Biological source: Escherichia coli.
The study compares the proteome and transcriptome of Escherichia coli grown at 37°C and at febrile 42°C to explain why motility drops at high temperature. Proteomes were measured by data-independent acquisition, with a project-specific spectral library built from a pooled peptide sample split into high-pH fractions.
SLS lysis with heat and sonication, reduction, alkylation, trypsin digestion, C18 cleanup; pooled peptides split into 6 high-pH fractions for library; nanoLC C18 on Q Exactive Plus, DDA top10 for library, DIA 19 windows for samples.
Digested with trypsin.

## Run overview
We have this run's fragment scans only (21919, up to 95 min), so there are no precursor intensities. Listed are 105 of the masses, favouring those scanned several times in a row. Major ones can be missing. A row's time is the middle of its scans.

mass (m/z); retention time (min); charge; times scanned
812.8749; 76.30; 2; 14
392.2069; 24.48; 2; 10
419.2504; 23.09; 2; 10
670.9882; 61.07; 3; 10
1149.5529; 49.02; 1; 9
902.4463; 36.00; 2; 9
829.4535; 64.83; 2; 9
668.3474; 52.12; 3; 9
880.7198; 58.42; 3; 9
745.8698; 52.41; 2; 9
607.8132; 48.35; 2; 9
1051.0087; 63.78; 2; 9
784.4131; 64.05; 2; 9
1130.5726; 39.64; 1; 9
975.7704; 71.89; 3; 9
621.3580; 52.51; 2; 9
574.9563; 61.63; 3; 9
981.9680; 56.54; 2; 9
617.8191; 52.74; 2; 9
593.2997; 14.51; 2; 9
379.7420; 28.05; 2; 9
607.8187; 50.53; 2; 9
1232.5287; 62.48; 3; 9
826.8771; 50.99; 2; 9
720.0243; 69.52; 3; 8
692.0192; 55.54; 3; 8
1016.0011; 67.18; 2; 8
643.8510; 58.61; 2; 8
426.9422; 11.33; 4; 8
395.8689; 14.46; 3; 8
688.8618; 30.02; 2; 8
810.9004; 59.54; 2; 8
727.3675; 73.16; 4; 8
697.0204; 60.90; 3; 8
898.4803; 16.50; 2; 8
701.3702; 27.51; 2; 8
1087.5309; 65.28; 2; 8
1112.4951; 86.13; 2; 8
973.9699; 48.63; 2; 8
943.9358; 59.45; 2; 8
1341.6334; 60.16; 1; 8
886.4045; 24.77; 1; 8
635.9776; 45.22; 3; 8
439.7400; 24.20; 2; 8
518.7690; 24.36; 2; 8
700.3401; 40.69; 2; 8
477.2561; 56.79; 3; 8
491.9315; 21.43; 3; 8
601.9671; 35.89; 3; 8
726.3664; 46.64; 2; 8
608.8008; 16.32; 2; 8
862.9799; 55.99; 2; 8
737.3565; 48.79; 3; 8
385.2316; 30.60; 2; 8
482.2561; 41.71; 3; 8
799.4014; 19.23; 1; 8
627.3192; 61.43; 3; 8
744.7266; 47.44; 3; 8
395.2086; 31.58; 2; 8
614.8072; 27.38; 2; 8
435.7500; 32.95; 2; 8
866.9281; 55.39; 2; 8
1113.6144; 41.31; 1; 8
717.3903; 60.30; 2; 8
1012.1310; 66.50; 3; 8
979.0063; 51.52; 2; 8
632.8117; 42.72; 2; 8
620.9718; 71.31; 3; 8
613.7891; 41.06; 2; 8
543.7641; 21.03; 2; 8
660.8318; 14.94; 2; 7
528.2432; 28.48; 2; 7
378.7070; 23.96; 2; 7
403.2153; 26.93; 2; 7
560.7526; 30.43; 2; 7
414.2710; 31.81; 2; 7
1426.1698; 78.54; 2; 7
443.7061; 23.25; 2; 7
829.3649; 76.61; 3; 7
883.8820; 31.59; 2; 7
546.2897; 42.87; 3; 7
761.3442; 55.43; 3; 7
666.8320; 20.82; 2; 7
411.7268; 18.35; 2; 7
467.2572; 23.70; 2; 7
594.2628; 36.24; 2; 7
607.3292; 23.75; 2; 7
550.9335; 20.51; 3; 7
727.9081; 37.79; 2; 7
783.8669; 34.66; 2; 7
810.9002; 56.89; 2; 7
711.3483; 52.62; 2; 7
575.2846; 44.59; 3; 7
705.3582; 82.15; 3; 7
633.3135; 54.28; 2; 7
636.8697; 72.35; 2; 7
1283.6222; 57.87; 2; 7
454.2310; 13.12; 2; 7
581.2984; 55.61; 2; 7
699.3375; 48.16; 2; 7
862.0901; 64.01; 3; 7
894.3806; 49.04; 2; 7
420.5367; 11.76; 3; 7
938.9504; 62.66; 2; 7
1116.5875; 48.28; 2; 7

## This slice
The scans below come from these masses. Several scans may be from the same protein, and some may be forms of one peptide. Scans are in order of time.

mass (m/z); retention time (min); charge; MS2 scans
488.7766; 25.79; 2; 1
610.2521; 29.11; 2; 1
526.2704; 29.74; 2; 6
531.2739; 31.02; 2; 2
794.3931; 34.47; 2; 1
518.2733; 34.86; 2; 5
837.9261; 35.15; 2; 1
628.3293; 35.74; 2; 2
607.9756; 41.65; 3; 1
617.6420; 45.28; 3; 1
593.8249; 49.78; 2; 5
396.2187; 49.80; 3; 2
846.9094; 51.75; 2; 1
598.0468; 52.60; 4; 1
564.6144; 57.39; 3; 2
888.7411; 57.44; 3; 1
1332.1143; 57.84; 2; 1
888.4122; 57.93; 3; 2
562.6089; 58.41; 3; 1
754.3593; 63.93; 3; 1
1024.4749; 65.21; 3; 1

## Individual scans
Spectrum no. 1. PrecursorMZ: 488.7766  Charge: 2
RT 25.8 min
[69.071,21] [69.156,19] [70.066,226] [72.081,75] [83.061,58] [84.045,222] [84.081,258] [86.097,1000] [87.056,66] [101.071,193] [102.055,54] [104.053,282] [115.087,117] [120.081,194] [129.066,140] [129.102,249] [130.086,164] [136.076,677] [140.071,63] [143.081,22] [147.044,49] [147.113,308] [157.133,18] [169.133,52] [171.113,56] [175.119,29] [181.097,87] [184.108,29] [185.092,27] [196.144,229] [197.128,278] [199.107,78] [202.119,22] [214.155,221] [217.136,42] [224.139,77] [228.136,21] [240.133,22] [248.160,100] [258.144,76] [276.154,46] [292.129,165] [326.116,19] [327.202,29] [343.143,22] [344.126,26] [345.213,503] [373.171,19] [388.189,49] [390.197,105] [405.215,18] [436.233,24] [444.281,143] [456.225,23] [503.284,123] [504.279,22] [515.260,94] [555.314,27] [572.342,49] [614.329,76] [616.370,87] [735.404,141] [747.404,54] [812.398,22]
Peak labels: 86.097: imm. L/I | 136.076: imm. Y | 345.213: y3 | 147.113: y1 | 197.128: internal VP | 84.081: imm. K-NH3 | 129.102: y1-H2O | 70.066: imm. P | 84.045: imm. Q-NH3 | 214.155: a2 | 101.071: a1 | 292.129: internal YQ | 130.086: y1-NH3 | 444.281: y4 | 735.404: y6 | 248.160: y2 | 515.260: b4-H2O | 181.097: internal PT-H2O | 199.107: internal PT | 224.139: b2-H2O | 614.329: b5-H2O | 72.081: imm. V | 171.113: internal PT-CO | 169.133: internal VP-CO | 572.342: y5 | 388.189: b3-NH3 | 327.202: y3-H2O | 555.314: y5-NH3 | 504.279: internal IYQV | 228.136: internal QV | 405.215: b3
Proposed peptide: QIYQVPTK (99%)
Source protein: L-arabinose-binding periplasmic protein (araF, P02924)
Probable second peptide in the scan: QTMLINEK/2 at m/z 488.76, with 276.154: y2 | 390.197: y3 | 503.284: y4 | 616.370: y5 | 747.404: y6

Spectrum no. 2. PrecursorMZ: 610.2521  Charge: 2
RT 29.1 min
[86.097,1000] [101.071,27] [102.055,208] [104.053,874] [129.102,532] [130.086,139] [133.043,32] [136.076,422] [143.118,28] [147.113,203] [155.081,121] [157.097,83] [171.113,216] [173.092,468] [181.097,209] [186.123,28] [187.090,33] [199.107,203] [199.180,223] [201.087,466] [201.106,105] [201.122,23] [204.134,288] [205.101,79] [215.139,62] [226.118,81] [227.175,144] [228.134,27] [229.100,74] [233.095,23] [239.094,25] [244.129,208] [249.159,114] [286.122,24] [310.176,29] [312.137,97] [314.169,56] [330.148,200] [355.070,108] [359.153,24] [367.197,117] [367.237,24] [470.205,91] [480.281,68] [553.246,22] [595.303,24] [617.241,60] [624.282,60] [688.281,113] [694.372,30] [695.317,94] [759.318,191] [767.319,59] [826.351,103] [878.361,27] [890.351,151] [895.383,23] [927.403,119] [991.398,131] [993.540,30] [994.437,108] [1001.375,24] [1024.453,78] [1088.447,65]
Peak labels: 104.053: imm. M | 129.102: y1-H2O | 136.076: imm. Y | 147.113: y1 | 330.148: b3 | 759.318: y6 | 890.351: y7 | 130.086: y1-NH3 | 991.398: y8 | 927.403: y8-CH4SO | 688.281: y5 | 201.106: a2 | 312.137: b3-H2O | 695.317: y6-CH4SO | 470.205: y3 | 1024.453: y9-CH4SO | 229.100: b2 | 1088.447: y9 | 617.241: y4 | 624.282: y5-CH4SO | 133.043: imm. C(cam) | 310.176: y2 | 553.246: y4-CH4SO
Proposed peptide: MPTMAAM(ox)C(cam)YK (99%)
Source protein: Citrate synthase (gltA, P0ABH7)

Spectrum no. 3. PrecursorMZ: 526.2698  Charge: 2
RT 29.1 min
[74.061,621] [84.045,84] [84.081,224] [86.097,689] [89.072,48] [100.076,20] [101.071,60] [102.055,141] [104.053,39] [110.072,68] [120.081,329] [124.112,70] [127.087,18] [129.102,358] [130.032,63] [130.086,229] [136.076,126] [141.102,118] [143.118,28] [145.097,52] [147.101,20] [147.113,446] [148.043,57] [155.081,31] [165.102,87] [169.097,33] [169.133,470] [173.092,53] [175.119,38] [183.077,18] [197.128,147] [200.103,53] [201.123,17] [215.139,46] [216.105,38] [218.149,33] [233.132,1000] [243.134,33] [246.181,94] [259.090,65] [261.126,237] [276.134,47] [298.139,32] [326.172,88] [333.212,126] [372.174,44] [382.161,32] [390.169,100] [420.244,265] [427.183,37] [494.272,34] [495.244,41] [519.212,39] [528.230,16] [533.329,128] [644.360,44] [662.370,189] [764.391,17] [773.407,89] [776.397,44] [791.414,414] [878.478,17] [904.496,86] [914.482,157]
Peak labels: 233.132: a2 | 86.097: imm. L/I | 147.113: y1 | 791.414: y7 | 129.102: y1-H2O | 420.244: y4 | 261.126: b2 | 130.086: y1-NH3 | 84.081: imm. K-NH3 | 662.370: y6 | 197.128: b2-CH4SO | 102.055: imm. E | 533.329: y5 | 333.212: y3 | 390.169: b3 | 246.181: y2 | 773.407: y7-H2O | 326.172: b3-CH4SO | 904.496: y8 | 84.045: imm. E-H2O | 259.090: internal EE | 215.139: internal LE-CO | 644.360: y6-H2O | 372.174: internal LEE | 104.053: imm. M | 519.212: b4 | 494.272: p-CH4SO++ | 243.134: internal LE | 201.123: internal IS
Proposed peptide: M(ox)LEEISSVK (99%)
Source protein: Citrate synthase (gltA, P0ABH7)

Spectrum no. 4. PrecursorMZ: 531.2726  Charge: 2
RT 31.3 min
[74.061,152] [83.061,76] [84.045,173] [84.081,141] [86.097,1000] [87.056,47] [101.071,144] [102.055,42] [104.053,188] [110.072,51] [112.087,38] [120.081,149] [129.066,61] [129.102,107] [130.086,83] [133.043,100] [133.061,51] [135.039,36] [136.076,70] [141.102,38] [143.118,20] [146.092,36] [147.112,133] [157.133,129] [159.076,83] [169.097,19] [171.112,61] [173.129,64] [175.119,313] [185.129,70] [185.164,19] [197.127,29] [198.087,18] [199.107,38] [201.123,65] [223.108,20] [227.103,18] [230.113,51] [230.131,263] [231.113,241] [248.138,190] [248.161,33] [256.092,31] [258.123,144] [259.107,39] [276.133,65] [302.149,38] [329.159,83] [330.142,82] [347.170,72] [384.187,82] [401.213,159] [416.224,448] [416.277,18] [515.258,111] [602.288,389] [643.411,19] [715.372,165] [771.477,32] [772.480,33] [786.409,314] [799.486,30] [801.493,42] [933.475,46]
Peak labels: 86.097: imm. L/I | 602.288: y5 | 786.409: y7 | 175.119: y1 | 248.138: a2 | 84.045: imm. E-H2O | 715.372: y6 | 401.213: y3 | 120.081: imm. F | 101.071: a1 | 258.123: b2-H2O | 157.133: internal AL-CO | 515.258: y4 | 329.159: b3-H2O | 330.142: b3-NH3 | 384.187: y3-NH3 | 347.170: b3 | 185.129: internal AL | 276.133: b2 | 201.123: internal LS | 173.129: internal LS-CO | 87.056: imm. N | 933.475: y8 | 102.055: imm. E | 259.107: b2-NH3 | 199.107: internal PE-CO | 112.087: imm. R-NH3 | 227.103: internal PE
Proposed peptide: QFALSNPER (99%)
Source protein: N-acetylmuramoyl-L-alanine amidase AmiC (amiC, P63883)

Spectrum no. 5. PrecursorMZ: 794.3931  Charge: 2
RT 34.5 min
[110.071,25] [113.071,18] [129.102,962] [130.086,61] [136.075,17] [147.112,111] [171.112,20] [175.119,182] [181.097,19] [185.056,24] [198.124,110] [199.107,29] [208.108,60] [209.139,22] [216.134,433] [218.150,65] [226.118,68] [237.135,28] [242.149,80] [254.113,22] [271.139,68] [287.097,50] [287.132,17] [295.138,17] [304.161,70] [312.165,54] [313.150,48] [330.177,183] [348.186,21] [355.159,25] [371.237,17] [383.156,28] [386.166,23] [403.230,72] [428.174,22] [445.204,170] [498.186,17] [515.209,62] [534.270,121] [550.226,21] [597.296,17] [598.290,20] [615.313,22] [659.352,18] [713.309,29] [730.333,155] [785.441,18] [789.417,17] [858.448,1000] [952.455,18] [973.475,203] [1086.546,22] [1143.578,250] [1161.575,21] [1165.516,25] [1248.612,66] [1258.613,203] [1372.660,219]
Peak labels: no assignments
Proposed peptide: not identified

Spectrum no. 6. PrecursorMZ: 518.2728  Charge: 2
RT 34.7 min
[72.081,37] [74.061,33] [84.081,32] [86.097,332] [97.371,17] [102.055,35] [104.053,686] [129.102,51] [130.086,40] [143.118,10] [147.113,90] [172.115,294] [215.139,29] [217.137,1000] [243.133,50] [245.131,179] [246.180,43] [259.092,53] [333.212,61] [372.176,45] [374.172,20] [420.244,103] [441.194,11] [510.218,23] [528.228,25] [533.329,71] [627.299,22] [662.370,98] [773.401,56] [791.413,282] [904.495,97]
Against scan 3, this peptide measures about 15.99 Da lighter. Shared peaks include that scan's y1, y2, y3, y4, y5, y6, y7 and y8. Shifted by that mass: scan 3's b2 to 245.131, b3 to 374.172.
Peak labels: 217.137: a2 | 104.053: imm. M | 86.097: imm. L/I | 791.413: y7 | 245.131: b2 | 420.244: y4 | 662.370: y6 | 904.495: y8 | 147.113: y1 | 533.329: y5 | 333.212: y3 | 773.401: y7-H2O | 259.092: internal EE | 129.102: y1-H2O | 243.133: internal LE | 372.176: internal LEE | 246.180: y2 | 130.086: y1-NH3 | 72.081: imm. V | 102.055: imm. E | 84.081: imm. K-NH3 | 215.139: internal LE-CO | 374.172: b3
Proposed peptide: MLEEISSVK (99%)
Source protein: Citrate synthase (gltA, P0ABH7)

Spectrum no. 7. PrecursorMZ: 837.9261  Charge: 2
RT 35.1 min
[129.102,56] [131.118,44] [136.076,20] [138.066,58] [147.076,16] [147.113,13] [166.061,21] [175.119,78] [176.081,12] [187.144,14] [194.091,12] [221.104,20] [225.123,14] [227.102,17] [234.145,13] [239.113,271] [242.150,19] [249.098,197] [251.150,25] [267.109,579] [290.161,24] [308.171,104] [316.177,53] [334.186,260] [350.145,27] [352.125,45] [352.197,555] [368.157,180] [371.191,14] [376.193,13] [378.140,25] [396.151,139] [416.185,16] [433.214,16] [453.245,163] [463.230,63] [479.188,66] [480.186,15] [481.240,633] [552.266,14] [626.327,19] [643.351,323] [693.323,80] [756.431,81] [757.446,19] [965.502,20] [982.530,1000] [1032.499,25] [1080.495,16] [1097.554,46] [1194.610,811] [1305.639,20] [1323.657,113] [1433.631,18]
Peak labels: 982.530: y9 | 1194.610: y11 | 481.240: b4 | 267.109: internal HE | 352.197: b3 | 643.351: y6 | 239.113: internal TH | 334.186: b3-H2O | 249.098: internal HE-H2O | 368.157: internal THE | 453.245: a4 | 1323.657: y12 | 756.431: y7 | 693.323: b6 | 175.119: y1 | 479.188: internal HEPD | 463.230: b4-H2O | 1097.554: y10 | 350.145: internal THE-H2O | 1032.499: b9 | 1305.639: y12-H2O | 965.502: y9-NH3 | 221.104: internal TH-H2O | 626.327: y6-NH3 | 227.102: internal EP | 433.214: y4 | 416.185: y4-NH3 | 187.144: a2 | 552.266: internal PDPEI | 376.193: y3
Proposed peptide: ITHEPDPEIPLGSNR (99%)
Source protein: Inner membrane protein YagU (yagU, P0AAA2)

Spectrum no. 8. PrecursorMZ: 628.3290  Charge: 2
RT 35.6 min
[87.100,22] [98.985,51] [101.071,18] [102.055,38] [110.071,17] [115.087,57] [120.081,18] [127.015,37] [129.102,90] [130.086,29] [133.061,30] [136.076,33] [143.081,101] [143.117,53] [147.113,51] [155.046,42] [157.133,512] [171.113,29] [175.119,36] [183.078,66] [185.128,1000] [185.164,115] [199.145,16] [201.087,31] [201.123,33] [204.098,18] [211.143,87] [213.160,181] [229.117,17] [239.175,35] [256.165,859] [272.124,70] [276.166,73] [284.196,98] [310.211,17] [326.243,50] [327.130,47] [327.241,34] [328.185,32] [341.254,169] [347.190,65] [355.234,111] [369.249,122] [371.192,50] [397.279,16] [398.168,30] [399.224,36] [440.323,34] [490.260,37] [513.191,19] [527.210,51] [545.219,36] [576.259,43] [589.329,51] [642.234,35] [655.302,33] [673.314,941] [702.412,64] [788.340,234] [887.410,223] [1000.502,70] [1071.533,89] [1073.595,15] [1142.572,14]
Peak labels: 185.128: b2 | 673.314: y7 | 256.165: b3 | 157.133: a2 | 788.340: y8 | 887.410: y9 | 213.160: internal LV | 341.254: a4 | 369.249: b4 | 185.164: internal LV-CO | 355.234: internal AALV | 143.081: internal AA | 284.196: internal ALV | 129.102: y1-H2O | 1071.533: y11 | 1000.502: y10 | 183.078: internal AE-H2O | 347.190: y3 | 115.087: internal AA-CO | 147.113: y1 | 527.210: internal PGGDAE | 327.130: internal DPGG | 576.259: y6 | 102.055: imm. E | 399.224: internal ALVD | 655.302: y7-H2O | 328.185: internal LVD | 201.087: internal AE | 398.168: internal PGGDA | 130.086: y1-NH3 | 1142.572: y12
Proposed peptide: LAALVDPGGDAEK (99%)
Source protein: Hydroxyacylglutathione hydrolase GloC (gloC, P75849)

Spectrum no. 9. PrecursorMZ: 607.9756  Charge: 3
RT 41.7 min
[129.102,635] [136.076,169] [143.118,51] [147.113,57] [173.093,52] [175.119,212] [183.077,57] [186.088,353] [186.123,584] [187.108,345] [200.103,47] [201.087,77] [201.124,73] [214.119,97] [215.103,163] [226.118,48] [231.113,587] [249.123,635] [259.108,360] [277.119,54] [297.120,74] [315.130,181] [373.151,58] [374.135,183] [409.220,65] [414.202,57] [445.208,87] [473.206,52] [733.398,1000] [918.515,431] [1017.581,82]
Peak labels: no assignments
Proposed peptide: no confident match

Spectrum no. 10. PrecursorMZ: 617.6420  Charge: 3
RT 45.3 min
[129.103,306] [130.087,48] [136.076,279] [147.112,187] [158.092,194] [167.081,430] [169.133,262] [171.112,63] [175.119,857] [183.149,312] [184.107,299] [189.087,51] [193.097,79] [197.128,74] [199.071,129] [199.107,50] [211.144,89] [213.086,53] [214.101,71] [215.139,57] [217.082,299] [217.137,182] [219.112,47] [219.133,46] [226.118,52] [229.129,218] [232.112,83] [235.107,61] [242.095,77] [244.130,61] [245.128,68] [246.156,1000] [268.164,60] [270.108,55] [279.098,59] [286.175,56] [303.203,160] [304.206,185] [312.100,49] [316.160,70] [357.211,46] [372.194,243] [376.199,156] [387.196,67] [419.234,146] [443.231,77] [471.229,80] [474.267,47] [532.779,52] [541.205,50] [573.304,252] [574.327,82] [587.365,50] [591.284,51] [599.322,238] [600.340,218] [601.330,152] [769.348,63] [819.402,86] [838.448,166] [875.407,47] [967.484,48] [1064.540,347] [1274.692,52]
Peak labels: 246.156: y2 | 175.119: y1 | 1064.540: y9 | 229.129: y2-NH3 | 158.092: y1-NH3 | 838.448: y7 | 232.112: a2 | 242.095: b2-H2O | 769.348: b7-H2O | 1274.692: y11 | 532.779: y9++ | 591.284: internal PENHL | 967.484: y8 | 474.267: y4
Proposed peptide: QMSETPLPENHLLDAR (90%)
Source protein: Uncharacterized protein YihM (yihM, P32134)

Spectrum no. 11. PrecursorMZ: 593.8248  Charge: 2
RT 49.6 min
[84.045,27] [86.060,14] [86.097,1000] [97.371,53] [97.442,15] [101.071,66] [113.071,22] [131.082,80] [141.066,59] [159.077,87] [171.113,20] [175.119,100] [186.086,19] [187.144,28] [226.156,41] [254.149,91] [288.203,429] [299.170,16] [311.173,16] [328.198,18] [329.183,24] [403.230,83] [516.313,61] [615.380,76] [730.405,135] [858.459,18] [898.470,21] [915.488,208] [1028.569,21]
Peak labels: 86.097: imm. L/I | 288.203: y2 | 915.488: y8 | 730.405: y6 | 175.119: y1 | 254.149: b3-H2O | 159.077: b2 | 403.230: y3 | 131.082: a2 | 615.380: y5 | 101.071: imm. Q | 516.313: y4 | 141.066: b2-H2O | 84.045: imm. Q-NH3 | 329.183: b4 | 1028.569: y9 | 898.470: y8-NH3 | 171.113: internal LG | 186.086: internal GQ | 858.459: y7 | 299.170: internal LGQ | 311.173: b4-H2O
Proposed peptide: GTLGQDVIDIR (99%)
Source protein: Citrate synthase (gltA, P0ABH7)

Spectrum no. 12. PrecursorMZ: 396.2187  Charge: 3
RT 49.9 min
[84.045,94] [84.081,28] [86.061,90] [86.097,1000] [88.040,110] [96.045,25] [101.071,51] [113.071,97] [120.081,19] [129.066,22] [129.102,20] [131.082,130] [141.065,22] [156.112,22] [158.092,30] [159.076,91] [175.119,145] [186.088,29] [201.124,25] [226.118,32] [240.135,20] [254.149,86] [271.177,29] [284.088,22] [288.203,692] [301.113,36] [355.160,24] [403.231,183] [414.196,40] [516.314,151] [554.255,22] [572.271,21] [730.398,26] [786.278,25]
The same neutral mass as scan 11, in a different charge state and at about the same time. Shared peaks include that scan's b2, y1, y2, y3 and y4.
Peak labels: 86.097: imm. L/I | 288.203: y2 | 403.231: y3 | 516.314: y4 | 175.119: y1 | 131.082: a2 | 88.040: imm. D | 84.045: imm. Q-NH3 | 159.076: b2 | 254.149: b3-H2O | 101.071: imm. Q | 414.196: internal LGQD | 301.113: internal GQD | 158.092: y1-NH3 | 186.088: internal GQ | 271.177: y2-NH3 | 554.255: b6-H2O | 141.065: b2-H2O | 572.271: b6
Proposed peptide: GTLGQDVIDIR (99%)
Source protein: Citrate synthase (gltA, P0ABH7)

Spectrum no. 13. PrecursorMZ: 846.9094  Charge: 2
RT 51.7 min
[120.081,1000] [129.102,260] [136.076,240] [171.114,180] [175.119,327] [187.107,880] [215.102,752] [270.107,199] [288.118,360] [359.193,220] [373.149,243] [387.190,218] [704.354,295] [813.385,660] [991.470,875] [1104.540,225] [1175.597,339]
Peak labels: 991.470: y9 | 288.118: b3 | 1175.597: y11 | 175.119: y1 | 704.354: y6 | 1104.540: y10 | 359.193: a4 | 387.190: b4 | 270.107: b3-H2O
Proposed peptide: ESAVMAITAN(deam)ELDTAR (90%)
Source protein: L-arabinose-binding periplasmic protein (araF, P02924)

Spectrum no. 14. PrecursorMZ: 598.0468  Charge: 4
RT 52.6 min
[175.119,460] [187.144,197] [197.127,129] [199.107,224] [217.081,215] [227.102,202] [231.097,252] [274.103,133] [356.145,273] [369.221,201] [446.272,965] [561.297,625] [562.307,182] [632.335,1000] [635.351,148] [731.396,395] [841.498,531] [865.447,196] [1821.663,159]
Peak labels: 632.335: y6 | 446.272: y4 | 561.297: y5 | 175.119: y1 | 731.396: y7 | 231.097: internal TE | 217.081: internal DT | 274.103: internal DGT
Proposed peptide: KFAHSN(deam)GQLN(deam)DTLTEVADGTLR (50%); else KFAHSN(deam)GQ(deam)LNDTLTEVADGTLR (5%)
Source protein: NADPH:quinone oxidoreductase MdaB (mdaB, P0AEY7), if the peptide is right

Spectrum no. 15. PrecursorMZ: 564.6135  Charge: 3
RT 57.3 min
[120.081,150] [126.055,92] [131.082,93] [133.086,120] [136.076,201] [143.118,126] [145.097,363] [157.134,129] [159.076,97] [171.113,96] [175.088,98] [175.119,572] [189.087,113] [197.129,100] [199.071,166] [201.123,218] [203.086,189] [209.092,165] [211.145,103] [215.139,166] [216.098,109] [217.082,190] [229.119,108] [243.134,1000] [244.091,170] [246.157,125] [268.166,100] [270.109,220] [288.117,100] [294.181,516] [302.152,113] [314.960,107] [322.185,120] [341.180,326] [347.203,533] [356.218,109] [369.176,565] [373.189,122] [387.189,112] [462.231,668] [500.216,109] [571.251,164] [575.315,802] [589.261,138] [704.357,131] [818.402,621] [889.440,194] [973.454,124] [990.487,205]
Compared with scan 13, this peptide measures about 0.99 Da lighter. The peaks in common include scan 13's b3, b4, y1 and y6. Shifted by that mass: that scan's y9 to 990.487.
Peak labels: 243.134: internal EL | 575.315: y5 | 462.231: y4 | 818.402: y7 | 175.119: y1 | 369.176: b4-H2O | 347.203: y3 | 270.109: b3-H2O | 201.123: internal LD-CO | 990.487: y9 | 889.440: y8 | 217.082: b2 | 203.086: internal MA | 244.091: internal NE | 215.139: internal IT | 199.071: b2-H2O | 571.251: b6-H2O | 589.261: b6 | 704.357: y6 | 143.118: internal AV-CO | 246.157: y2 | 973.454: y9-NH3 | 373.189: internal AVMA | 302.152: internal AVM | 189.087: a2 | 387.189: b4 | 216.098: internal NE-CO | 500.216: b5-H2O | 229.119: internal LD | 288.117: b3 | 197.129: internal IT-H2O | 175.088: internal MA-CO | 159.076: internal SA | 171.113: internal AV | 131.082: internal SA-CO
Proposed peptide: ESAVMAITANELDTAR (99%)
Source protein: L-arabinose-binding periplasmic protein (araF, P02924)

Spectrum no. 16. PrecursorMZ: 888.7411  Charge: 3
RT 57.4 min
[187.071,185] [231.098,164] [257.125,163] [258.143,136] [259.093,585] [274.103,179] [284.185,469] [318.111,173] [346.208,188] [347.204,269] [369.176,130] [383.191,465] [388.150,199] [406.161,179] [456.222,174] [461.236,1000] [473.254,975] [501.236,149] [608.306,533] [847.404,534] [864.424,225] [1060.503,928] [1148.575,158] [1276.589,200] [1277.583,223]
Peak labels: 461.236: y4 | 1060.503: y9-NH3 | 259.093: b2 | 847.404: y7-NH3 | 608.306: y5 | 383.191: internal PGID | 864.424: y7 | 388.150: b3-H2O | 346.208: y3 | 187.071: internal AD | 406.161: b3 | 231.098: a2 | 257.125: internal QQ | 1148.575: y10 | 501.236: b4-H2O | 258.143: y2-NH3
Proposed peptide: EEFLADNPGIDAEDANVQQFN(deam)AQK (90%)
Source protein: Acidic protein MsyB (msyB, P25738)

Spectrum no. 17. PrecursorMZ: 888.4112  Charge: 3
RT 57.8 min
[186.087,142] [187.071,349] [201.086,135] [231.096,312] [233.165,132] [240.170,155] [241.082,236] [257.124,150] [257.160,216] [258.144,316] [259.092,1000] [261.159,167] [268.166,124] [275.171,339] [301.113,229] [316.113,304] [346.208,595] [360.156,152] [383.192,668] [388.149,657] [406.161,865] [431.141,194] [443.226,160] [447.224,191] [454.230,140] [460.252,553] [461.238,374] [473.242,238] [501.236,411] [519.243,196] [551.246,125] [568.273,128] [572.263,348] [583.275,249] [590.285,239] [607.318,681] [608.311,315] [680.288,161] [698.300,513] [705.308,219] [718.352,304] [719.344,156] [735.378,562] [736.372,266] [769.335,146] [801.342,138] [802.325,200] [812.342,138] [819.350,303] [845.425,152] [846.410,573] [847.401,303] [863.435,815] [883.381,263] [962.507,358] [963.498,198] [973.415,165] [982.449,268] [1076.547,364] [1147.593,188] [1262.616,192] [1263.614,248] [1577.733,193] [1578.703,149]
Compared with scan 16, the neutral mass is about 0.99 Da lighter. Recurring here: scan 16's b2, b3 and y3. Moved by the same mass: scan 16's y4 to 460.252, y5 to 607.318, y7 to 863.435, y10 to 1147.593.
Peak labels: 259.092: b2 | 406.161: b3 | 863.435: y7 | 607.318: y5 | 383.192: internal PGID | 388.149: b3-H2O | 346.208: y3 | 846.410: y7-NH3 | 735.378: y6 | 460.252: y4 | 501.236: b4-H2O | 461.238: internal EFLA | 1076.547: y9 | 962.507: y8 | 187.071: internal AD | 275.171: y2 | 258.144: y2-NH3 | 231.096: a2 | 316.113: internal DAE | 718.352: y6-NH3 | 819.350: b7 | 583.275: internal PGIDAE | 1263.614: y11 isotope | 590.285: b5 | 473.242: y8-NH3++ | 241.082: b2-H2O | 301.113: internal ADN | 705.308: b6 | 257.160: y2-H2O | 802.325: b7-NH3 | 519.243: b4 | 431.141: internal DAED | 1577.733: y14 | 1262.616: y11 | 447.224: internal FLAD | 1147.593: y10 | 261.159: internal FL | 973.415: b9 | 443.226: y4-NH3 | 257.124: internal QQ | 186.087: internal AN | 454.230: internal PGIDA | 801.342: b7-H2O | 201.086: internal AE | 233.165: internal FL-CO | 268.166: internal PGI
Proposed peptide: EEFLADNPGIDAEDANVQQFNAQK (99%)
Source protein: Acidic protein MsyB (msyB, P25738)

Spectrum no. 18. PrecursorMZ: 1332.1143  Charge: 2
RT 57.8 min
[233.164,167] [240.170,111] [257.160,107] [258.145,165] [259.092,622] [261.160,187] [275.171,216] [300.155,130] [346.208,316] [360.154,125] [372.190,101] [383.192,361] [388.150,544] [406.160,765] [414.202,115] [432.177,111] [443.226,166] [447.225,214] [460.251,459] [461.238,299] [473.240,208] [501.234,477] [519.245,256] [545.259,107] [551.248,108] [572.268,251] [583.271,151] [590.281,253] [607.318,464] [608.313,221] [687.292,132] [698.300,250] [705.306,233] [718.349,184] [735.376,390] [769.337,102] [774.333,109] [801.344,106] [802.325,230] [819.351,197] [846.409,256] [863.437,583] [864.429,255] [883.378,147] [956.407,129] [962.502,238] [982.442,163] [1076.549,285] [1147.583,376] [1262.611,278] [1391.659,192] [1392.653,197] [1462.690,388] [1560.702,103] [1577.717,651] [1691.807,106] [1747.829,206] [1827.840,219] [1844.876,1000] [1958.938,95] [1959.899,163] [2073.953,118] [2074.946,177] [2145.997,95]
Same neutral mass as scan 17, at another charge and at about the same time. Recurring here: scan 17's y5, y6, y7, y8, y9, y10, y11 and y14.
Peak labels: 1844.876: y17 | 406.160: b3 | 1577.717: y14 | 259.092: b2 | 863.437: y7 | 388.150: b3-H2O | 501.234: b4-H2O | 607.318: y5 | 460.251: y4 | 735.376: y6 | 1462.690: y13 | 1147.583: y10 | 383.192: internal PGID | 346.208: y3 | 461.238: internal EFLA | 1076.549: y9 | 1262.611: y11 | 846.409: y7-NH3 | 519.245: b4 | 590.281: b5 | 572.268: b5-H2O | 962.502: y8 | 705.306: b6 | 802.325: b7-NH3 | 1827.840: y17-NH3 | 275.171: y2 | 447.225: internal FLAD | 1747.829: y16 | 819.351: b7 | 1392.653: y12 isotope | 1391.659: y12 | 261.160: internal FL | 718.349: y6-NH3 | 2074.946: y19 isotope | 233.164: internal FL-CO | 443.226: y4-NH3 | 258.145: y2-NH3 | 583.271: internal PGIDAE | 687.292: b6-H2O | 300.155: internal LAD | 956.407: b9-NH3 | 2073.953: y19 | 257.160: y2-H2O | 801.344: b7-H2O | 1560.702: y14-NH3
Proposed peptide: EEFLADNPGIDAEDANVQQFNAQK (99%)
Source protein: Acidic protein MsyB (msyB, P25738)

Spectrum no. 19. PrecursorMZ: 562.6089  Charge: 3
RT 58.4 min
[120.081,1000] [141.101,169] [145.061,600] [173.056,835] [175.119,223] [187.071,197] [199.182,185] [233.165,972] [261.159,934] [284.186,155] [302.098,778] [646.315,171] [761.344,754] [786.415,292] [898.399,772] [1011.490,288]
Peak labels: 120.081: imm. F | 233.165: internal IF-CO | 261.159: internal IF | 173.056: b2 | 302.098: b3 | 898.399: y7 | 761.344: y6 | 145.061: a2 | 1011.490: y8 | 175.119: y1 | 187.071: internal GE | 646.315: y5
Proposed peptide: DGEIFLLHDDNLER (99%)
Source protein: Glycerophosphodiester phosphodiesterase, cytoplasmic (ugpQ, P10908)

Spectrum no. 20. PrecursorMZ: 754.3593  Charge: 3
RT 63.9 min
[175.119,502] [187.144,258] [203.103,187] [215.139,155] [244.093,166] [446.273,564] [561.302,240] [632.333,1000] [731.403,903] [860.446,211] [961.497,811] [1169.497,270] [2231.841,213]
Peak labels: 632.333: y6 | 731.403: y7 | 961.497: y9 | 446.273: y4 | 175.119: y1 | 1169.497: b11-H2O | 187.144: internal TL-CO | 561.302: y5 | 860.446: y8 | 244.093: internal ADG | 215.139: internal TL
Proposed peptide: FAHSN(deam)GQLN(deam)DTLTEVADGTLR (80%); else FAHSN(deam)GQ(deam)LNDTLTEVADGTLR (10%)
Source protein: NADPH:quinone oxidoreductase MdaB (mdaB, P0AEY7)

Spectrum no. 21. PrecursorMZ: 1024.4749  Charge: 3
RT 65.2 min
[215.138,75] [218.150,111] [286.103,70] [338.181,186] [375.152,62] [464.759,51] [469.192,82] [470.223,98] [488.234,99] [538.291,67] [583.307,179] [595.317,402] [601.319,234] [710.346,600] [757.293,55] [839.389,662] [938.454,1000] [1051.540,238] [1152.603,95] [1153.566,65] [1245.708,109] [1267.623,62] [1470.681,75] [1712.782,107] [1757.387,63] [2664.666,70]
Peak labels: 938.454: y8 | 839.389: y7 | 710.346: y6 | 595.317: y5 | 1051.540: y9 | 601.319: b6 | 338.181: y2 | 583.307: b6-H2O | 1712.782: y16 | 488.234: b5 | 470.223: b5-H2O | 1152.603: y10 | 215.138: internal TL | 538.291: y4 | 1267.623: y11 | 375.152: b4
Proposed peptide: ASDTLLAGGTMNNLGGEDSDTIVEN(deam)GSIYR (90%)
Source protein: Protein YdhQ (ydhQ, P77552)

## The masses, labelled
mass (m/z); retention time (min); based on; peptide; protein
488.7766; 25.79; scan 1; QIYQVPTK; araF
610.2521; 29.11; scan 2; MPTMAAM(ox)C(cam)YK; gltA
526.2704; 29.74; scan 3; M(ox)LEEISSVK; gltA
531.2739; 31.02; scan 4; QFALSNPER; amiC
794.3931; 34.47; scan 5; unassigned; -
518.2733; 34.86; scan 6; MLEEISSVK; gltA
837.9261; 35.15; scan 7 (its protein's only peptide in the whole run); ITHEPDPEIPLGSNR; yagU (rests on one peptide)
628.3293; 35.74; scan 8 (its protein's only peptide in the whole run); LAALVDPGGDAEK; gloC (rests on one peptide)
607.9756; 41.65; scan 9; unassigned; -
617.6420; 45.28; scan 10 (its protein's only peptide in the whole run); QMSETPLPENHLLDAR; yihM (rests on one peptide)
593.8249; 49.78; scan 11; GTLGQDVIDIR; gltA
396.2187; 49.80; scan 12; GTLGQDVIDIR; gltA
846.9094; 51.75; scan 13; ESAVMAITAN(deam)ELDTAR; araF
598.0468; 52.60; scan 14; KFAHSN(deam)GQLN(deam)DTLTEVADGTLR (uncertain); mdaB, if the peptide is right
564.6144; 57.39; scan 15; ESAVMAITANELDTAR; araF
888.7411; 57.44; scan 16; EEFLADNPGIDAEDANVQQFN(deam)AQK; msyB
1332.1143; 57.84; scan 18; EEFLADNPGIDAEDANVQQFNAQK; msyB
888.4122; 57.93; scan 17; EEFLADNPGIDAEDANVQQFNAQK; msyB
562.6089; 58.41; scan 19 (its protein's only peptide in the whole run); DGEIFLLHDDNLER; ugpQ (rests on one peptide)
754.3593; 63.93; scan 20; FAHSN(deam)GQLN(deam)DTLTEVADGTLR (site uncertain); mdaB
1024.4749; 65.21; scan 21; ASDTLLAGGTMNNLGGEDSDTIVEN(deam)GSIYR; ydhQ

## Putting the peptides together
- Scans 1, 13 and 15: 2 peptides of L-arabinose-binding periplasmic protein (araF, P02924). These scans cover residues 157-172 and 191-198 of its 329 residues.
- Scans 2, 3, 6, 11 and 12: 3 peptides of Citrate synthase (gltA, P0ABH7). These scans cover residues 23-33, 169-178 and 275-283 of its 427 residues.